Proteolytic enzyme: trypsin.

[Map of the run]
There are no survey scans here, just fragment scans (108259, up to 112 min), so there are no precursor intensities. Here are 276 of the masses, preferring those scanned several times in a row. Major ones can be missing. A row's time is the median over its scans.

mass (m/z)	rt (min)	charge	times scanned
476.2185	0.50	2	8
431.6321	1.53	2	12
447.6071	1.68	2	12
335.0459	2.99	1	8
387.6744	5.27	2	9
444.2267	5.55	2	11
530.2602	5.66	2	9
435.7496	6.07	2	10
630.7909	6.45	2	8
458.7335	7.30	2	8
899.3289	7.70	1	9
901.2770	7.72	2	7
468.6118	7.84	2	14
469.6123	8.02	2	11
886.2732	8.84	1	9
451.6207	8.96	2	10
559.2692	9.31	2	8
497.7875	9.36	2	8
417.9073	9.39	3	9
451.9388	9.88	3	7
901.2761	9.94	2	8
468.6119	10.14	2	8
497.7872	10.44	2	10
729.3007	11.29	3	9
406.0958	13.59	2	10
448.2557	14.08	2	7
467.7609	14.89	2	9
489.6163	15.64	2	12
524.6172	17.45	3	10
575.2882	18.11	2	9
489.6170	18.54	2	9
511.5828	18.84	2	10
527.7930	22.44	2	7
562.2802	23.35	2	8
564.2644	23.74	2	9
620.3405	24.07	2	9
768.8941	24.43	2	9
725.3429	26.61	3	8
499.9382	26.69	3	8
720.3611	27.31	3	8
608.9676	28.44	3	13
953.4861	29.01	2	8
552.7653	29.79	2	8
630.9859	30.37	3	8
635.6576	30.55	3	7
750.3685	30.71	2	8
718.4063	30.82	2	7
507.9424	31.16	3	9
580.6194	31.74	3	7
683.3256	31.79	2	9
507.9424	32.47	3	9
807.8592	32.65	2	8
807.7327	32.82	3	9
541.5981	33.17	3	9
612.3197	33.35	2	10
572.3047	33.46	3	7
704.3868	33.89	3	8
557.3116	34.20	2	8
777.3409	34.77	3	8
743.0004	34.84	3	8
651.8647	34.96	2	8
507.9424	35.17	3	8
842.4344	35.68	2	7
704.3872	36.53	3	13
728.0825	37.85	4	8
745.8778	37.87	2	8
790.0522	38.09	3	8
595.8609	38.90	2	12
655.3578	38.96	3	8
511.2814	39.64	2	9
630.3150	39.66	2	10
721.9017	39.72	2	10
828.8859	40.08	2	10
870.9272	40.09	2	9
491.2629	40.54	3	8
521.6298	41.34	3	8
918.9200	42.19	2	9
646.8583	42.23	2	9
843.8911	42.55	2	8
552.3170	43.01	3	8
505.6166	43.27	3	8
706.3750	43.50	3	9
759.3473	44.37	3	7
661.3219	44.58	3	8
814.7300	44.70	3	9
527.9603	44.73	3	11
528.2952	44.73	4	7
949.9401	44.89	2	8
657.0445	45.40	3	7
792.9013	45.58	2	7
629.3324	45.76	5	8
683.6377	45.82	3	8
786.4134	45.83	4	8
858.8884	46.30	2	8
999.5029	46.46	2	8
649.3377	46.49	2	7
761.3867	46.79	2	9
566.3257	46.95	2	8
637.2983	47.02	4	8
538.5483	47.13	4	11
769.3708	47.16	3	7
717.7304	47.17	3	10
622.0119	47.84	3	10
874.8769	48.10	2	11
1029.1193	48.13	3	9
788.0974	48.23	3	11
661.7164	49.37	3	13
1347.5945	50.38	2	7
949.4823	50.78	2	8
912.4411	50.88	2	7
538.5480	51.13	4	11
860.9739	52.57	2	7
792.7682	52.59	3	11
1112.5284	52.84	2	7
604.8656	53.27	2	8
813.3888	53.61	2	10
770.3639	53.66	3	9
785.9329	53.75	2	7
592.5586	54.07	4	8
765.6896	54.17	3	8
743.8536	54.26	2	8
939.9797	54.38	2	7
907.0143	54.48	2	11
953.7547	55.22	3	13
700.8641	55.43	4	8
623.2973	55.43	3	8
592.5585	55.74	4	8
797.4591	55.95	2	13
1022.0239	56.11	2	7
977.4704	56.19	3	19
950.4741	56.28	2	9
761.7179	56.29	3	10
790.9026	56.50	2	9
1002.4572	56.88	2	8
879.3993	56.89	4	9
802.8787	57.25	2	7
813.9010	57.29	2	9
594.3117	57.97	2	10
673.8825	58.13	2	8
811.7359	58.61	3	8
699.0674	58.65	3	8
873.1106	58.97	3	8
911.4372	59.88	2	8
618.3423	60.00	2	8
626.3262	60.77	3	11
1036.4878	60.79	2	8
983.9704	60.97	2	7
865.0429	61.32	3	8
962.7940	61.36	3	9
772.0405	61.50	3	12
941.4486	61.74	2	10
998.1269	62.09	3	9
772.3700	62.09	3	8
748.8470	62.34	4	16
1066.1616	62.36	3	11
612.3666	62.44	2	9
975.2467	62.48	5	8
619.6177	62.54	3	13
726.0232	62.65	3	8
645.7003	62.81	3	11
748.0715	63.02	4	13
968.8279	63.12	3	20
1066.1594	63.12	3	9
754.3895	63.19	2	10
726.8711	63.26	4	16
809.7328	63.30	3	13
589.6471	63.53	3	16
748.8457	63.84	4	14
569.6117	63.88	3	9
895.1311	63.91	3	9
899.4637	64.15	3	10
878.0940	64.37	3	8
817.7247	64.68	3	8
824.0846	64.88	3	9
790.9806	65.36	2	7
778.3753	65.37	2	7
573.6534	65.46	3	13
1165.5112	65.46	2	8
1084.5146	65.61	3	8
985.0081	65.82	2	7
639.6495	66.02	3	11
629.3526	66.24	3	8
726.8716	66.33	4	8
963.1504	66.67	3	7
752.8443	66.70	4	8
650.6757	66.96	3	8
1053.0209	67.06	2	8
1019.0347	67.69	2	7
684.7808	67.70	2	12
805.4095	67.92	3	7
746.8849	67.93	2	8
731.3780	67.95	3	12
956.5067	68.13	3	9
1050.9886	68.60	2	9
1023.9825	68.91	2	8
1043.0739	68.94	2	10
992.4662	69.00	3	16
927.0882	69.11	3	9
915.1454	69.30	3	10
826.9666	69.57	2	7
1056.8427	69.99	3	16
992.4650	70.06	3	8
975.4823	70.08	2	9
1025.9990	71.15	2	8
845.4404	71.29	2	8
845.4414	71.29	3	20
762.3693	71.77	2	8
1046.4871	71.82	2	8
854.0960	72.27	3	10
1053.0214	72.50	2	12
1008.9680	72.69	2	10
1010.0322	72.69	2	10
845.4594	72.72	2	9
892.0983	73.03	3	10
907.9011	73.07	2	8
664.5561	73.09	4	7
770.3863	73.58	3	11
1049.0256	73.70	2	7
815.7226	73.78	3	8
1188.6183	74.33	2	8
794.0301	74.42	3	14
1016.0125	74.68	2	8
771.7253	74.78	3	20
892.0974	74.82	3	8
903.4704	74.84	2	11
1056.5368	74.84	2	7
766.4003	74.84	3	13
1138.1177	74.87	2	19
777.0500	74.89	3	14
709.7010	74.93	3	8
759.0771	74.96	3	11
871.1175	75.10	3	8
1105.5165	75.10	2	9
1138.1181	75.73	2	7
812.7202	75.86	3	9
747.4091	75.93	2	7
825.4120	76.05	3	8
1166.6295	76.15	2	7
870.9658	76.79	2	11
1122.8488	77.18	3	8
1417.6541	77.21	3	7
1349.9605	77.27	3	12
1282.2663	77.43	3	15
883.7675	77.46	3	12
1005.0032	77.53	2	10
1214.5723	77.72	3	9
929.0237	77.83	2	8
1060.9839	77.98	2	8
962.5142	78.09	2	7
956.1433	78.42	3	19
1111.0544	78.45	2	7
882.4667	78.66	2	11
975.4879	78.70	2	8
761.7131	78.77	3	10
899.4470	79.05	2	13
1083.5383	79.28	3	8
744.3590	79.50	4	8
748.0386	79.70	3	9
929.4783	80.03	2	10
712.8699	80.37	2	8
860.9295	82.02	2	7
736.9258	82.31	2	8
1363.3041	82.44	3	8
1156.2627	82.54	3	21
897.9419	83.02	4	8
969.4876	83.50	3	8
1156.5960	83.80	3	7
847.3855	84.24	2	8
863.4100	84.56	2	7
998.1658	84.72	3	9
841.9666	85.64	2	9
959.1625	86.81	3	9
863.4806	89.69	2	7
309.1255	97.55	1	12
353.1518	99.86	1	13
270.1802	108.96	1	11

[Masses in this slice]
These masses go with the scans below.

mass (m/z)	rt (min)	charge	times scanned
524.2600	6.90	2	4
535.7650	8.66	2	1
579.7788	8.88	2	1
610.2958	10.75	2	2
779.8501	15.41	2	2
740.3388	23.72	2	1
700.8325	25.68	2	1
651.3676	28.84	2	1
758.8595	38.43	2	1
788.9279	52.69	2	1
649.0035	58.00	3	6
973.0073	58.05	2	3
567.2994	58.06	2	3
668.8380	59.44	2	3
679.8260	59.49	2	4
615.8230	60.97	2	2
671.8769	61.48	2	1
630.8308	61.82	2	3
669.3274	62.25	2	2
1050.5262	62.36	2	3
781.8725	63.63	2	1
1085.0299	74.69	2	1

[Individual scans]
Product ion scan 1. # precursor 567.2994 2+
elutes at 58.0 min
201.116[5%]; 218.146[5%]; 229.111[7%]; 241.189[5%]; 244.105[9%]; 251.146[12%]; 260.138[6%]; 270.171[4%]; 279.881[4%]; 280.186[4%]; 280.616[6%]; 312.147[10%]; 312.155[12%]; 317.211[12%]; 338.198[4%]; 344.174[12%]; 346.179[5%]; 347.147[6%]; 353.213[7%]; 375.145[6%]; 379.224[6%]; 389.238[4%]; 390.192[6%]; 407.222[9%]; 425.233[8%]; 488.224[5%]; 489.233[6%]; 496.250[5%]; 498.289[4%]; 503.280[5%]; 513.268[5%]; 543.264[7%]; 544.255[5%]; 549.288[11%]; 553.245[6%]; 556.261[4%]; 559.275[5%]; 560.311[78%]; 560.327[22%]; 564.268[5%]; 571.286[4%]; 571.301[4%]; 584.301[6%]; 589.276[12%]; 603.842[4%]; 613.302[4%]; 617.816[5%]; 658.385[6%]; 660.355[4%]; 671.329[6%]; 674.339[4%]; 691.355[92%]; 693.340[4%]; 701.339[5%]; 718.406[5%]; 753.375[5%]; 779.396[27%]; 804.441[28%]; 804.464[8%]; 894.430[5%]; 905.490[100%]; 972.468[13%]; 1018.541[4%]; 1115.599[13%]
Proposed peptide: EVTLMGWVAK - 90%
Fragment matches: 218.146: y2, 312.155: b3-H2O, 346.179: y6++, 375.145: internal-MGW, 425.233: b4-H2O, 560.327: y5, 613.302: b6-H2O, 674.339: y6-NH3, 691.355: y6, 804.441: y7, 905.490: y8

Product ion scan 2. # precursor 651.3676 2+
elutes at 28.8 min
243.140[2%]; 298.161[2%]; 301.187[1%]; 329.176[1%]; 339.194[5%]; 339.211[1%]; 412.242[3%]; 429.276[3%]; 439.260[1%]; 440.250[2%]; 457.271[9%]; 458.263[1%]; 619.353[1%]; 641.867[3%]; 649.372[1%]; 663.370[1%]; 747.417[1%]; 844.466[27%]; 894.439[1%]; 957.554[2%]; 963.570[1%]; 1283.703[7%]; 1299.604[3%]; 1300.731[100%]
Proposed peptide: KNTLPGAMVLTR picked at isotope +1 - 90%
Fragment matches: 243.140: b2, 329.176: internal-NTL, 429.276: a4, 439.260: b4-H2O, 440.250: b4-NH3, 457.271: b4, 619.353: y5, 641.867: precursor-H2O++, 747.417: y7, 844.466: y8, 957.554: y9, 1300.731: precursor

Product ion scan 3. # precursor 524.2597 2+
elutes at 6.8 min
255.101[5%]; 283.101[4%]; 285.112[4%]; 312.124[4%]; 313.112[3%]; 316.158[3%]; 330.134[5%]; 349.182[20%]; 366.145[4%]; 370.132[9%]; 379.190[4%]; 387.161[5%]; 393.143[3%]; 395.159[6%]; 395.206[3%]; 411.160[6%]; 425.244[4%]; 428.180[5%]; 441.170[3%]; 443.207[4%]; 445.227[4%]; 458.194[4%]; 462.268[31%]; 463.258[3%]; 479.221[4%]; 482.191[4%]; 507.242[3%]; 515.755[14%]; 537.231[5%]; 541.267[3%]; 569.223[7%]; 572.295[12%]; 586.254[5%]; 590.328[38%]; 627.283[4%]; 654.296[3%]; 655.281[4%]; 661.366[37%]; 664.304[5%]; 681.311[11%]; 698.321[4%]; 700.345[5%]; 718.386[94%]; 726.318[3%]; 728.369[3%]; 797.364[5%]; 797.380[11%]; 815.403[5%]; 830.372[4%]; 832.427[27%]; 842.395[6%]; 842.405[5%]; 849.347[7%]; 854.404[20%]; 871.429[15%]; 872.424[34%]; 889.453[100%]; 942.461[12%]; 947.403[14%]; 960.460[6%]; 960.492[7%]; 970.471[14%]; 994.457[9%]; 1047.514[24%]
Proposed peptide: SAGNGAQLMAK - 99%
Fragment matches: 312.124: b4-H2O, 313.112: b4-NH3, 330.134: b4, 349.182: y3, 370.132: b5-NH3, 387.161: b5, 441.170: b6-NH3, 445.227: y9++, 458.194: b6, 462.268: y4, 515.755: precursor-NH3++, 569.223: b7-NH3, 586.254: b7, 590.328: y5, 661.366: y6, 718.386: y7, 815.403: y8-NH3, 830.372: b9, 832.427: y8, 872.424: y9-NH3, 889.453: y9, 960.492: y10, 1047.514: precursor

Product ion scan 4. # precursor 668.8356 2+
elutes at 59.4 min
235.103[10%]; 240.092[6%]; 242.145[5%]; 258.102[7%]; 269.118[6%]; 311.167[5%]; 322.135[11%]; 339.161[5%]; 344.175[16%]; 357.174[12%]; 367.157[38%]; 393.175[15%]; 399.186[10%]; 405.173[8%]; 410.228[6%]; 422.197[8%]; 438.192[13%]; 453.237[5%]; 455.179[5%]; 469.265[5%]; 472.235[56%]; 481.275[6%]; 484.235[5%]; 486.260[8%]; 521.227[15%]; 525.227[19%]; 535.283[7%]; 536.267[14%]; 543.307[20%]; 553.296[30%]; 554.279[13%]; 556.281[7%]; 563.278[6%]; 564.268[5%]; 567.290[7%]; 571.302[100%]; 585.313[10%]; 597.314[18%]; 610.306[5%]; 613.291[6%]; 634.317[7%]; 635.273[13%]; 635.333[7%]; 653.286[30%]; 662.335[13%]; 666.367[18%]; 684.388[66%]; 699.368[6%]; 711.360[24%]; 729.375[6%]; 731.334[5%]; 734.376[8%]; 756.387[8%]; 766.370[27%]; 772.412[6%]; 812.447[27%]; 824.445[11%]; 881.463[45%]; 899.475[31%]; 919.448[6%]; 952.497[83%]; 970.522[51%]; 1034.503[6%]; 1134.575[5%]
Proposed peptide: TLEQVIQSAYAN - 99%
Fragment matches: 322.135: internal-SAY, 339.161: internal-EQV-H2O, 344.175: b3, 357.174: internal-EQV, 367.157: y3, 393.175: internal-SAYA, 438.192: y4, 472.235: b4, 525.227: y5, 543.307: a5, 553.296: b5-H2O, 554.279: b5-NH3, 571.302: b5, 635.273: y6-H2O, 653.286: y6, 666.367: b6-H2O, 684.388: b6, 766.370: y7, 812.447: b7, 881.463: b8-H2O, 899.475: b8, 952.497: b9-H2O, 970.522: b9

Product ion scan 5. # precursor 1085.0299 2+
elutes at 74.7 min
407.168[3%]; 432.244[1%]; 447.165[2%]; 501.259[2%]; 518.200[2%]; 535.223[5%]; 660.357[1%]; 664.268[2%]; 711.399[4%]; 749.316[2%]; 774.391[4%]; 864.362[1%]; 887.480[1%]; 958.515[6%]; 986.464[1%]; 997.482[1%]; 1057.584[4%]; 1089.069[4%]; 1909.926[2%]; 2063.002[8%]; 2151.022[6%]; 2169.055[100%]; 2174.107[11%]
Proposed peptide: QMFGAEGYEVVAINDLTSPK - 99%
Fragment matches: 407.168: b3, 432.244: y4, 447.165: b4-NH3, 518.200: b5-NH3, 535.223: b5, 660.357: y6, 664.268: b6, 774.391: y7, 887.480: y8, 958.515: y9, 1057.584: y10, 1909.926: y18

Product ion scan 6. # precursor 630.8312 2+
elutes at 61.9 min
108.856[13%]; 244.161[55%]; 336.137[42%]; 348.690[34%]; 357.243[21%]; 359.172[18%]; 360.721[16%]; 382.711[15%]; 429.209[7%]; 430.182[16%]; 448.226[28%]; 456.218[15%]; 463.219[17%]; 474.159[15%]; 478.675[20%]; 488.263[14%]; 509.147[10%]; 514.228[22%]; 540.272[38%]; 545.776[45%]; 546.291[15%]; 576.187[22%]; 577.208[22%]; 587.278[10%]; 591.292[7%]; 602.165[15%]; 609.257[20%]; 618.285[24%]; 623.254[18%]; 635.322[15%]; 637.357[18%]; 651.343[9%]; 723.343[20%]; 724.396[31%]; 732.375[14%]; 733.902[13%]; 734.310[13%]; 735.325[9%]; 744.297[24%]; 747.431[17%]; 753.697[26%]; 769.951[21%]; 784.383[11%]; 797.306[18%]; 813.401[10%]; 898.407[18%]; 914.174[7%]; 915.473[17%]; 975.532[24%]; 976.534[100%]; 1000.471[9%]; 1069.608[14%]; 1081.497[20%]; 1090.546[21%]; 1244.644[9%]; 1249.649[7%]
Proposed peptide: GLDPMLNYIPK - 98%
Fragment matches: 244.161: y2, 357.243: y3, 359.172: internal-MLN, 456.218: internal-PMLN, 488.263: y8++, 514.228: b5, 545.776: y9++, 723.343: b7-H2O, 747.431: y6, 975.532: y8, 1000.471: b9-NH3, 1090.546: y9

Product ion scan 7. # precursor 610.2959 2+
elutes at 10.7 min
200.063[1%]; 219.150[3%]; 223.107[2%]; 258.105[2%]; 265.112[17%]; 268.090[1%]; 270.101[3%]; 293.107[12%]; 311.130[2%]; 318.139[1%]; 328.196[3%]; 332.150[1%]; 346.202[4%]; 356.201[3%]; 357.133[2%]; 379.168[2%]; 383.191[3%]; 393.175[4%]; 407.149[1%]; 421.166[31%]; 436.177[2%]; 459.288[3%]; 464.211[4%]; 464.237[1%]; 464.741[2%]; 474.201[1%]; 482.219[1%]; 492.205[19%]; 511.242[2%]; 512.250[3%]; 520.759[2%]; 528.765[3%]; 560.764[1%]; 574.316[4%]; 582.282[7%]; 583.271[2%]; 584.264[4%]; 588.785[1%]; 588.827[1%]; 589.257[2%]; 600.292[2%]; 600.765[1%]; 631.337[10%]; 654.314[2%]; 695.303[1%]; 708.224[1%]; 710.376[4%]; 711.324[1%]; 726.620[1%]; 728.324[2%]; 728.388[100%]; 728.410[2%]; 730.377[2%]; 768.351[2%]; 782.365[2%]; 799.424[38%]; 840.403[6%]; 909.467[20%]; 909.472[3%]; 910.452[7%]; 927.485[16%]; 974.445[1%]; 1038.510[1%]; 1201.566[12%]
Proposed peptide: YEQAPGDIQAK - 99%
Fragment matches: 258.105: internal-EQ, 265.112: a2, 293.107: b2, 328.196: y3-H2O, 346.202: y3, 383.191: internal-PGDI, 393.175: a3, 421.166: b3, 459.288: y4, 464.211: a4, 492.205: b4, 528.765: y10++, 574.316: y5, 582.282: internal-PGDIQA, 589.257: b5, 631.337: y6, 710.376: y7-H2O, 728.388: y7, 799.424: y8, 909.472: y9-H2O, 910.452: y9-NH3, 927.485: y9, 1038.510: y10-H2O

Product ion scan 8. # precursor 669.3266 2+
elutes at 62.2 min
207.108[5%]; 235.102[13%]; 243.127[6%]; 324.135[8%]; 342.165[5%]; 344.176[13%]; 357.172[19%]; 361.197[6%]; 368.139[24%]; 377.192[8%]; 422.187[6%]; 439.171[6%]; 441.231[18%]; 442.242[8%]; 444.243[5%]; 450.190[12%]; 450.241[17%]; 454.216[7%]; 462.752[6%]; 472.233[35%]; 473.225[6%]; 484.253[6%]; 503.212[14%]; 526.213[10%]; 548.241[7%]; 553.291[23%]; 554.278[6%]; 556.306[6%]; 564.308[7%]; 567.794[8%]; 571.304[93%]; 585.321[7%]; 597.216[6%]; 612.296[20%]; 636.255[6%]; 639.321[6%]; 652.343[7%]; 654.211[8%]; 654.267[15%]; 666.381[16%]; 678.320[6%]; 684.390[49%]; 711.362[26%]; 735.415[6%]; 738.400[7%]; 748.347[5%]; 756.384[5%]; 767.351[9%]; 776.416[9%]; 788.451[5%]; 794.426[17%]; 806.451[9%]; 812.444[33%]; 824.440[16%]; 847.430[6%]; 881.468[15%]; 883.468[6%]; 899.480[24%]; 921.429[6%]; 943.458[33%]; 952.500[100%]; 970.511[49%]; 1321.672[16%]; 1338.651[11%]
Compared with scan 4, this peptide measures about 0.98 Da heavier. Shared peaks include scan 4's b3, b4, b5, b6, b7, b8 and b9. Shifted by that mass: that scan's y3 to 368.139, y4 to 439.171, y5 to 526.213, y6 to 654.267, y7 to 767.351.
Proposed peptide: TLEQVIQSAYAN(deam) - 99%
Fragment matches: 344.176: b3, 357.172: internal-EQV, 368.139: y3, 439.171: y4, 444.243: a4, 472.233: b4, 526.213: y5, 553.291: b5-H2O, 554.278: b5-NH3, 571.304: b5, 636.255: y6-H2O, 654.267: y6, 666.381: b6-H2O, 684.390: b6, 767.351: y7, 794.426: b7-H2O, 812.444: b7, 881.468: b8-H2O, 899.480: b8, 952.500: b9-H2O, 970.511: b9

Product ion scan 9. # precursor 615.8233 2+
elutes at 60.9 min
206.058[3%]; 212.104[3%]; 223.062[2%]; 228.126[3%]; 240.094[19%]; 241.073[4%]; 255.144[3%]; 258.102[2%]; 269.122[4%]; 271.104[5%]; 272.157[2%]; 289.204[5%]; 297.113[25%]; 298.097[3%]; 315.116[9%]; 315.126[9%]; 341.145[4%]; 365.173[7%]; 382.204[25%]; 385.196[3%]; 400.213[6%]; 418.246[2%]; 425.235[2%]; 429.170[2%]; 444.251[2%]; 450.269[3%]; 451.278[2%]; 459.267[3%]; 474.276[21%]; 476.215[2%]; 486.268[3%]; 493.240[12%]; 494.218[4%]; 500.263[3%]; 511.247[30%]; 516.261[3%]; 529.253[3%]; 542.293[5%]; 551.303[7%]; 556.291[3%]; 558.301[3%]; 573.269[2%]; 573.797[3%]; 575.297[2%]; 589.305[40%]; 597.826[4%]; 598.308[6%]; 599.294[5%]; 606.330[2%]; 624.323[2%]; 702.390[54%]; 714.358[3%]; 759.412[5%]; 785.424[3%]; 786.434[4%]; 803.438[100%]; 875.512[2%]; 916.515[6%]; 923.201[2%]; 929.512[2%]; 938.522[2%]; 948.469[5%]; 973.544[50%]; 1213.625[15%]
Proposed peptide: EQGITIDWIR - 99%
Fragment matches: 240.094: b2-H2O, 258.102: b2, 272.157: internal-GIT, 297.113: b3-H2O, 298.097: b3-NH3, 315.126: b3, 474.276: y3, 511.247: b5-H2O, 529.253: b5, 542.293: y9-H2O++, 551.303: y9++, 589.305: y4, 624.323: b6-H2O, 702.390: y5, 785.424: y6-H2O, 803.438: y6, 916.515: y7, 973.544: y8

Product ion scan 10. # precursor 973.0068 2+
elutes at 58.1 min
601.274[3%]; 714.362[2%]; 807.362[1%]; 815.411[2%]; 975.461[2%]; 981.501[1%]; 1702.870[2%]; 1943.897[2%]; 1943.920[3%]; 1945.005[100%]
Proposed peptide: LEDKDITGTLGQLDEIGK - 60%; else anything else - 40%
Fragment matches: 601.274: b5, 714.362: b6, 815.411: b7, 1702.870: y16, 1945.005: precursor

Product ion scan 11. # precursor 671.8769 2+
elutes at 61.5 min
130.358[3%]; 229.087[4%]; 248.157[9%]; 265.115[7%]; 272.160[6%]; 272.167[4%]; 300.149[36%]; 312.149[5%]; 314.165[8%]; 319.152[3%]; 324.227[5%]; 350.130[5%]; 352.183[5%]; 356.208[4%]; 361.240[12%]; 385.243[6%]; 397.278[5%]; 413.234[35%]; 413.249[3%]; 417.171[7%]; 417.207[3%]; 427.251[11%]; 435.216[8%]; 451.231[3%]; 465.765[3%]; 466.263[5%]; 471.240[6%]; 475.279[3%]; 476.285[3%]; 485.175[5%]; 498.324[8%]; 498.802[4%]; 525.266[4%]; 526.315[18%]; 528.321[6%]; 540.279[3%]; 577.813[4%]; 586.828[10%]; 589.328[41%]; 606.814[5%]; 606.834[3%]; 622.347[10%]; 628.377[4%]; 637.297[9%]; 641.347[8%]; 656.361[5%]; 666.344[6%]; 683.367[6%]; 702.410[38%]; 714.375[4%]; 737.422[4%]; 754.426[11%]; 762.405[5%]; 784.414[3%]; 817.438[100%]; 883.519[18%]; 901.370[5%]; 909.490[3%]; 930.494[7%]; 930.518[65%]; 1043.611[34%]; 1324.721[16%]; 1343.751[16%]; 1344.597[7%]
Proposed peptide: VAELLDLNNLTK - 99%
Fragment matches: 248.157: y2, 272.160: a3, 300.149: b3, 361.240: y3, 385.243: a4, 413.234: b4, 427.251: internal-AELL, 465.765: y8++, 471.240: internal-ELLD, 475.279: y4, 498.324: a5, 526.315: b5, 577.813: y10-H2O++, 586.828: y10++, 589.328: y5, 622.347: y11++, 641.347: b6, 702.410: y6, 754.426: b7, 817.438: y7, 930.518: y8, 1043.611: y9

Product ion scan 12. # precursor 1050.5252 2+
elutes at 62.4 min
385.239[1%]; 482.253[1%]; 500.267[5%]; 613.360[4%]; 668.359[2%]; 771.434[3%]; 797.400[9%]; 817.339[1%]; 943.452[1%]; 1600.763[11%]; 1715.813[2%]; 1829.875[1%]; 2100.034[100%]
Proposed peptide: ITGLDPAEPC(cam)FQGTPELVR - 90%
Fragment matches: 385.239: b4, 482.253: b5-H2O, 500.267: b5, 613.360: y5, 668.359: b7, 771.434: y7, 797.400: b8, 943.452: y17++, 1600.763: y14, 1715.813: y15, 2100.034: precursor

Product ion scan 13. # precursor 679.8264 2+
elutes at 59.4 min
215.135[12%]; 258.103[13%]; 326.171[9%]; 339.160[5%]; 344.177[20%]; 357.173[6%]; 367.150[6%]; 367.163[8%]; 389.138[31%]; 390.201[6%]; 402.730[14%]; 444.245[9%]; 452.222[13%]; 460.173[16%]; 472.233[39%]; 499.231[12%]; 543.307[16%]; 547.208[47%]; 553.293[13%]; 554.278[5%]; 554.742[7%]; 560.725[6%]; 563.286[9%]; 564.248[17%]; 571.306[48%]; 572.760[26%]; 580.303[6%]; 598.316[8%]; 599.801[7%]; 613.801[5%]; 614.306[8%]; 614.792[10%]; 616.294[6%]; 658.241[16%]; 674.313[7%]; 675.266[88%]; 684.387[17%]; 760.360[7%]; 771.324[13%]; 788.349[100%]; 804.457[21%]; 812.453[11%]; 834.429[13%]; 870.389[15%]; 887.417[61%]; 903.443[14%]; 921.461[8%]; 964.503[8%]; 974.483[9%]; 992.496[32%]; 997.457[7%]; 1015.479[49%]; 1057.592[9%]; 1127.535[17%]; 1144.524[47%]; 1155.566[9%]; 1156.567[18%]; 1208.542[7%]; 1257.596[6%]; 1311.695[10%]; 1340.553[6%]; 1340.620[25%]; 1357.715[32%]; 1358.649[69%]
Proposed peptide: unidentified

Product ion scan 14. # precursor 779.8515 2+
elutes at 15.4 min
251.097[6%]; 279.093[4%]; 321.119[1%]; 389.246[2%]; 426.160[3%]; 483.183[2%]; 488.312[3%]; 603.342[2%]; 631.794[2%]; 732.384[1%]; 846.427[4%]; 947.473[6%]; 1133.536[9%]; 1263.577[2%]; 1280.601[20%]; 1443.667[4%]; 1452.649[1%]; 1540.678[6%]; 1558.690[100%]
Proposed peptide: DYFGETNEDVNKK - 99%
Fragment matches: 251.097: a2, 279.093: b2, 389.246: y3, 426.160: b3, 483.183: b4, 488.312: y4, 603.342: y5, 631.794: y11-H2O++, 732.384: y6, 846.427: y7, 947.473: y8, 1133.536: y10, 1263.577: y11-NH3, 1280.601: y11, 1443.667: y12, 1558.690: precursor

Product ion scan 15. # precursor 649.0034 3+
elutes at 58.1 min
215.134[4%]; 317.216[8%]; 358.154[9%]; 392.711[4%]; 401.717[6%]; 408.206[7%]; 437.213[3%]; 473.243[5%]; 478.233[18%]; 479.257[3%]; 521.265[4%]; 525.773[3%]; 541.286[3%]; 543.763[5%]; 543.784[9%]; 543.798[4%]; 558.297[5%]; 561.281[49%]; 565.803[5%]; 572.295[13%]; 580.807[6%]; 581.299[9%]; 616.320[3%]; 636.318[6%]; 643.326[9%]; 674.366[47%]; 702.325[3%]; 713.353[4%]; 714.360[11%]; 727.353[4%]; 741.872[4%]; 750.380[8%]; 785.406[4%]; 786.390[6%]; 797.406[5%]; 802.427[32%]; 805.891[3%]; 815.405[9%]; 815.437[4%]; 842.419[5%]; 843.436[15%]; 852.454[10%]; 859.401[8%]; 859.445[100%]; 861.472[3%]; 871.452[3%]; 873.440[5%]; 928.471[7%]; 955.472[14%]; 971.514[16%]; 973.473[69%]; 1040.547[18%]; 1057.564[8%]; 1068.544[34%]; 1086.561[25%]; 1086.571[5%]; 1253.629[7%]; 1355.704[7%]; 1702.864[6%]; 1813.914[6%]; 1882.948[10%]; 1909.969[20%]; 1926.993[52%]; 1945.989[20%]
Proposed peptide: LEDKDITGTLGQLDEIGK - 99%
Fragment matches: 215.134: a2, 317.216: y3, 358.154: b3, 392.711: y7-H2O++, 401.717: y7++, 408.206: b7++, 478.233: b9-H2O++, 543.784: b10++, 561.281: y5, 565.803: y11++, 572.295: b11++, 616.320: y12++, 636.318: b12++, 643.326: precursor-NH3+++, 674.366: y6, 714.360: b6, 741.872: b14-NH3++, 750.380: b14++, 785.406: y7-NH3, 797.406: b7-H2O, 802.427: y7, 805.891: b15-H2O++, 815.405: b7, 842.419: y8-NH3, 843.436: y16-NH3++, 859.445: y8, 871.452: b16++, 955.472: b9-H2O, 973.473: b9, 1068.544: b10-H2O, 1086.571: b10, 1253.629: b12-H2O, 1702.864: y16, 1813.914: y17-H2O

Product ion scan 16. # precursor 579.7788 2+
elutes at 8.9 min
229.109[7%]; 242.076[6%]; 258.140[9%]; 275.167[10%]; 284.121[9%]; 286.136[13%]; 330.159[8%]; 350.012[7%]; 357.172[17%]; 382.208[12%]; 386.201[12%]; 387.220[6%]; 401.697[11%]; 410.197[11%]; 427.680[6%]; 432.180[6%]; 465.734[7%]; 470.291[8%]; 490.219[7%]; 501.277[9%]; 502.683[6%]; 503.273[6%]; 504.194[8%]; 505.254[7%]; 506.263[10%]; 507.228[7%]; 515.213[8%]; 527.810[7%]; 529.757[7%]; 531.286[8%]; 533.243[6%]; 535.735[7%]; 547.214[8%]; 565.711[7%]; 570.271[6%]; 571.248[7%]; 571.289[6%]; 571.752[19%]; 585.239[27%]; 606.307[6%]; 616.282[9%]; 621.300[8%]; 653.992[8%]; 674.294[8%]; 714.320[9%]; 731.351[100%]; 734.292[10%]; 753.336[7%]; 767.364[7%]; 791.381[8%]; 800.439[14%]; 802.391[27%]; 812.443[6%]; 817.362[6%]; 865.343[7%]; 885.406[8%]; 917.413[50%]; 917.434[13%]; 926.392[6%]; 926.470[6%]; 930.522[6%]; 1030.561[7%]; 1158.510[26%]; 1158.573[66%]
Proposed peptide: AGIDAPETEQK - 99%
Fragment matches: 258.140: y2-NH3, 275.167: y2, 284.121: internal-DAP, 286.136: internal-GID, 357.172: b4, 386.201: y3-H2O, 401.697: y7++, 410.197: b5-H2O, 505.254: y4, 616.282: y5-H2O, 714.320: y6-NH3, 731.351: y6, 802.391: y7, 917.413: y8

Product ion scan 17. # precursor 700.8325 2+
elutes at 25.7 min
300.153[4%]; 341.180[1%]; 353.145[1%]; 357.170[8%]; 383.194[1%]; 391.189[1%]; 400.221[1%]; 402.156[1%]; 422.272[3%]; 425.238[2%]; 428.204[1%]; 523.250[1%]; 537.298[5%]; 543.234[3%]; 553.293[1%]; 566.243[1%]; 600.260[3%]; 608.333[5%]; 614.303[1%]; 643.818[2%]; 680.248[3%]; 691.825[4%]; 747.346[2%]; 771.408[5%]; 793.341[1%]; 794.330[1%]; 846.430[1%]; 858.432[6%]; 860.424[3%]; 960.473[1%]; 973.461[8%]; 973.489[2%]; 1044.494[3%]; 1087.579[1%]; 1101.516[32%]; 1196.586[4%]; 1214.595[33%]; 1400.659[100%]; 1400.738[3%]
Proposed peptide: DAIGADSYADFKK - 99%
Fragment matches: 300.153: b3, 357.170: b4, 422.272: y3, 428.204: b5, 537.298: y4, 543.234: b6, 608.333: y5, 691.825: precursor-H2O++, 771.408: y6, 793.341: b8, 858.432: y7, 973.461: y8, 1044.494: y9, 1101.516: y10, 1196.586: y11-H2O, 1214.595: y11, 1400.659: precursor

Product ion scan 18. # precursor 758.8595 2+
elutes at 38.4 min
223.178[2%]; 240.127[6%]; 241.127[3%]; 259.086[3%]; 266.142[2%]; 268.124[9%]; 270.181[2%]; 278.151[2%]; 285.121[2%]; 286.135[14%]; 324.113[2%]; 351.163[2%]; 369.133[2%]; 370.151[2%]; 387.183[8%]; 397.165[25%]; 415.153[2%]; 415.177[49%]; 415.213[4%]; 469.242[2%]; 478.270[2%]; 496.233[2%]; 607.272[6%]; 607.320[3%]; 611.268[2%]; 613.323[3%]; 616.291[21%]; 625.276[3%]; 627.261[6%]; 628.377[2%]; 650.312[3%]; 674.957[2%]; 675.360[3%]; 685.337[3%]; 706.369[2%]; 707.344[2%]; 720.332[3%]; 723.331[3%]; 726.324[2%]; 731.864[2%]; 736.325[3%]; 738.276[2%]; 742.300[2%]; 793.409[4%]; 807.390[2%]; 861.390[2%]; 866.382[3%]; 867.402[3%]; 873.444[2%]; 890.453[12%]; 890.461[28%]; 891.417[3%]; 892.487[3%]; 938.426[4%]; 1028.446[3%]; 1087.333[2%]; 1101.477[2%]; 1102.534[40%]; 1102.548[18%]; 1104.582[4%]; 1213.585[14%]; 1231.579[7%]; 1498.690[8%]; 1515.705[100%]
Proposed peptide: EGVEPDPSVETVMK - 99%
Fragment matches: 268.124: b3-H2O, 278.151: y2, 286.135: b3, 387.183: a4, 397.165: b4-H2O, 415.177: b4, 478.270: y4, 607.320: y5, 616.291: y11++, 625.276: internal-PDPSVE, 627.261: b6, 685.337: y13-H2O++, 706.369: y6, 793.409: y7, 873.444: y8-NH3, 890.461: y8, 1102.548: y10, 1213.585: y11-H2O, 1231.579: y11

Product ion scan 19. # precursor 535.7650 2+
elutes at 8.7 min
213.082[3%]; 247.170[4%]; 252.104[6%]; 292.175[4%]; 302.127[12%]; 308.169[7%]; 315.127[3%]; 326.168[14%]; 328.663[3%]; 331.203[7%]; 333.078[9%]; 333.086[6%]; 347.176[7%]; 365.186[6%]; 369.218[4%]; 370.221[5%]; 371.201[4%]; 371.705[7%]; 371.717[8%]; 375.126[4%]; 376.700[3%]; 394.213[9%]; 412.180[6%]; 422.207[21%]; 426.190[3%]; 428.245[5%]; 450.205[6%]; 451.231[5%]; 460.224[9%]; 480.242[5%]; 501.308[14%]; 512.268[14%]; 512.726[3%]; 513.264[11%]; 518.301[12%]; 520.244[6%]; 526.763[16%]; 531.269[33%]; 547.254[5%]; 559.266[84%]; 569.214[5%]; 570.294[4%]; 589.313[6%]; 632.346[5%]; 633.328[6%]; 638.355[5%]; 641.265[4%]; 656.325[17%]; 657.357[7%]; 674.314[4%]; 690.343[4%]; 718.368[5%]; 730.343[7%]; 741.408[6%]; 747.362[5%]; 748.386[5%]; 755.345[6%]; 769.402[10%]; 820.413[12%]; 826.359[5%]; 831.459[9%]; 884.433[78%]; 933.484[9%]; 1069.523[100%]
Proposed peptide: HNLGHPIDPA - 99%
Fragment matches: 252.104: b2, 302.127: y3, 308.169: internal-LGH, 326.168: internal-PID, 328.663: b6++, 347.176: b3-H2O, 365.186: b3, 376.700: b7-NH3++, 394.213: a4, 422.207: b4, 512.268: y5, 526.763: precursor-H2O++, 531.269: a5, 559.266: b5, 656.325: b6, 741.408: a7, 769.402: b7, 884.433: b8, 933.484: y9

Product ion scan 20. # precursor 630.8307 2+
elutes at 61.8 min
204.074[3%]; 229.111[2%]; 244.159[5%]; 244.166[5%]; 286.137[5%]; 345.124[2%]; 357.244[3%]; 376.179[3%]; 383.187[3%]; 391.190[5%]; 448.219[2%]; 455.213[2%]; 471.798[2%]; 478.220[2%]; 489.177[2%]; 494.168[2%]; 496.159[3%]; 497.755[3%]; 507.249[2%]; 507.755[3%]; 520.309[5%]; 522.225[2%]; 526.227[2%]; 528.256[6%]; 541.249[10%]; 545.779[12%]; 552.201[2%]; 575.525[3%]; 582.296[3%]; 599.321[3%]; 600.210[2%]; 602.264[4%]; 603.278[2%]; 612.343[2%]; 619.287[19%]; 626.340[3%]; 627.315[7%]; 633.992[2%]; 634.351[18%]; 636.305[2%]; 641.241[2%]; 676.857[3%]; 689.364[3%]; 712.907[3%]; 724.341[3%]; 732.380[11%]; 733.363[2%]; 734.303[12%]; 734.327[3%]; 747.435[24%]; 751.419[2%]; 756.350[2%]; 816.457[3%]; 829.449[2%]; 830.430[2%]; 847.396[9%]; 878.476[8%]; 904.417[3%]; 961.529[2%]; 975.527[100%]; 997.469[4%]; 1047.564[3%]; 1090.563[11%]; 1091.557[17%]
Same precursor as scan 6 and at about the same time. Recurring here: scan 6's y2, y3, y6, y8, y9 and y9++.
Proposed peptide: GLDPMLNYIPK - 99%
Fragment matches: 244.166: y2, 286.137: b3, 357.244: y3, 383.187: b4, 520.309: y4, 545.779: y9++, 599.321: a6, 619.287: internal-PMLNY, 627.315: b6, 634.351: y5, 724.341: b7-NH3, 747.435: y6, 878.476: y7, 904.417: b8, 975.527: y8, 1090.563: y9

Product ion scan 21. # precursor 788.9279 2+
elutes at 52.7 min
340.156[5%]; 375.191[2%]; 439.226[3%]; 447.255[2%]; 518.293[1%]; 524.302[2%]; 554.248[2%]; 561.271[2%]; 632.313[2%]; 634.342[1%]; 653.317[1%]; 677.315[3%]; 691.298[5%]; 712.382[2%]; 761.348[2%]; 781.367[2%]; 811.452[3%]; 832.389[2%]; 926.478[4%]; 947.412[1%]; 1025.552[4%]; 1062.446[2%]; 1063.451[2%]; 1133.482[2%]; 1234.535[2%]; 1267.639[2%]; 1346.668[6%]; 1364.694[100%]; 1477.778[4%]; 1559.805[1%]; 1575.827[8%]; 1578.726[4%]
Proposed peptide: VIPNQVDVSTYLTK - 99%
Fragment matches: 340.156: internal-PNQ, 439.226: internal-PNQV, 524.302: y4, 634.342: b6-NH3, 653.317: internal-PNQVDV, 712.382: y6, 811.452: y7, 926.478: y8, 1025.552: y9, 1267.639: y11, 1346.668: y12-H2O, 1364.694: y12, 1477.778: y13

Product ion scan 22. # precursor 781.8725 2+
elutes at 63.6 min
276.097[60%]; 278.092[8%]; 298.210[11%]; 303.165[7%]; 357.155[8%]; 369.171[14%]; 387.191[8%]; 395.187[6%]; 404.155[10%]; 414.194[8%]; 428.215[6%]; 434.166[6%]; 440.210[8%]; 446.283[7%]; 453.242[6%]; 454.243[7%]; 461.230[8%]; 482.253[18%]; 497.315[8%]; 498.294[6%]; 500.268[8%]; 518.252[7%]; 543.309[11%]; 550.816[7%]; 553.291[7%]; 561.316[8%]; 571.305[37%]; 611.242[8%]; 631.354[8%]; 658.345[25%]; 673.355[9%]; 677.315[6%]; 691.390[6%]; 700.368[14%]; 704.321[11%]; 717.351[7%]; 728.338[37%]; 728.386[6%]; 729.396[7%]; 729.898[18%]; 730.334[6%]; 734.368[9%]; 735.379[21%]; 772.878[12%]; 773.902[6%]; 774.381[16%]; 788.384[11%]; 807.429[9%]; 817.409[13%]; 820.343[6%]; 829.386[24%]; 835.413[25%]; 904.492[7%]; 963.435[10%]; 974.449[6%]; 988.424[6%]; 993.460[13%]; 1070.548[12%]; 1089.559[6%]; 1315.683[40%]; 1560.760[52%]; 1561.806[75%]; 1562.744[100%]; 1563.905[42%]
Proposed peptide: DALSLAYTPGVAQPC(cam) - 99%
Fragment matches: 276.097: y2, 369.171: b4-H2O, 387.191: b4, 404.155: y3, 453.242: internal-PGVAQ, 482.253: b5-H2O, 500.268: b5, 543.309: a6, 553.291: b6-H2O, 571.305: b6, 728.338: y7, 734.368: b7, 772.878: precursor-H2O++, 817.409: b8-H2O, 829.386: y8, 835.413: b8, 974.449: y9-H2O, 1070.548: b11-H2O, 1562.744: precursor

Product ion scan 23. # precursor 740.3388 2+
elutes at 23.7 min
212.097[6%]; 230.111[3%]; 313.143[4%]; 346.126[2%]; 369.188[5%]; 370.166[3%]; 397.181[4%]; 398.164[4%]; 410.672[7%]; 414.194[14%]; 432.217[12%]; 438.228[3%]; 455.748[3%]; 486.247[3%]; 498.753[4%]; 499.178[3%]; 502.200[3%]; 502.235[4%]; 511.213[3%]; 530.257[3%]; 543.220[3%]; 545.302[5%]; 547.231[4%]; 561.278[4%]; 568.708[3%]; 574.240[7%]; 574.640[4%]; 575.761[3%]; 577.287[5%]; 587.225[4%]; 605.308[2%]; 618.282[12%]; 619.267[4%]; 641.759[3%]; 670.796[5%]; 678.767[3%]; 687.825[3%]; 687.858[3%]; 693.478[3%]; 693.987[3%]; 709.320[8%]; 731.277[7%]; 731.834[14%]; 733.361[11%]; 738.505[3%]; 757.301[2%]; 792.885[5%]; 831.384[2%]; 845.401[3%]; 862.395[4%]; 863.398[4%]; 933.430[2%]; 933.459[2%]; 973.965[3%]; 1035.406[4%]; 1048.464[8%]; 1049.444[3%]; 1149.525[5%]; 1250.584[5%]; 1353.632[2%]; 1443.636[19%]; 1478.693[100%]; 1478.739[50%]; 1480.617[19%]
Proposed peptide: (cam)-ATTTDAEGMIAEGR - 70%; else anything else - 30%
Fragment matches: 230.111: b2, 414.194: b4-H2O, 432.217: b4, 545.302: y5, 547.231: b5, 618.282: b6, 731.834: precursor-NH3++, 733.361: y7, 862.395: y8, 933.459: y9, 1048.464: b10, 1149.525: y11, 1250.584: y12

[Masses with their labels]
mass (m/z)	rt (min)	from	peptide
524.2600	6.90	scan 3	SAGNGAQLMAK
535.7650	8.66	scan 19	HNLGHPIDPA
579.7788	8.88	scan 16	AGIDAPETEQK
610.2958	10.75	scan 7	YEQAPGDIQAK
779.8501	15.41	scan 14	DYFGETNEDVNKK
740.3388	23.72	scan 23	(cam)-ATTTDAEGMIAEGR (uncertain)
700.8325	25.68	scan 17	DAIGADSYADFKK
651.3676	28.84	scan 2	KNTLPGAMVLTR picked at isotope +1
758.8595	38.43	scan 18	EGVEPDPSVETVMK
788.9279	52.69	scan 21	VIPNQVDVSTYLTK
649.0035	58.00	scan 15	LEDKDITGTLGQLDEIGK
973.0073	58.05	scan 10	LEDKDITGTLGQLDEIGK (uncertain)
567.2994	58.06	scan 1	EVTLMGWVAK
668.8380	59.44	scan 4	TLEQVIQSAYAN
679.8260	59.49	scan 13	not assigned
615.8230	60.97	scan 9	EQGITIDWIR
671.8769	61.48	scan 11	VAELLDLNNLTK
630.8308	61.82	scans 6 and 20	GLDPMLNYIPK
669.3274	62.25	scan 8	TLEQVIQSAYAN(deam)
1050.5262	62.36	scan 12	ITGLDPAEPC(cam)FQGTPELVR
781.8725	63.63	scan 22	DALSLAYTPGVAQPC(cam)
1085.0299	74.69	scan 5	QMFGAEGYEVVAINDLTSPK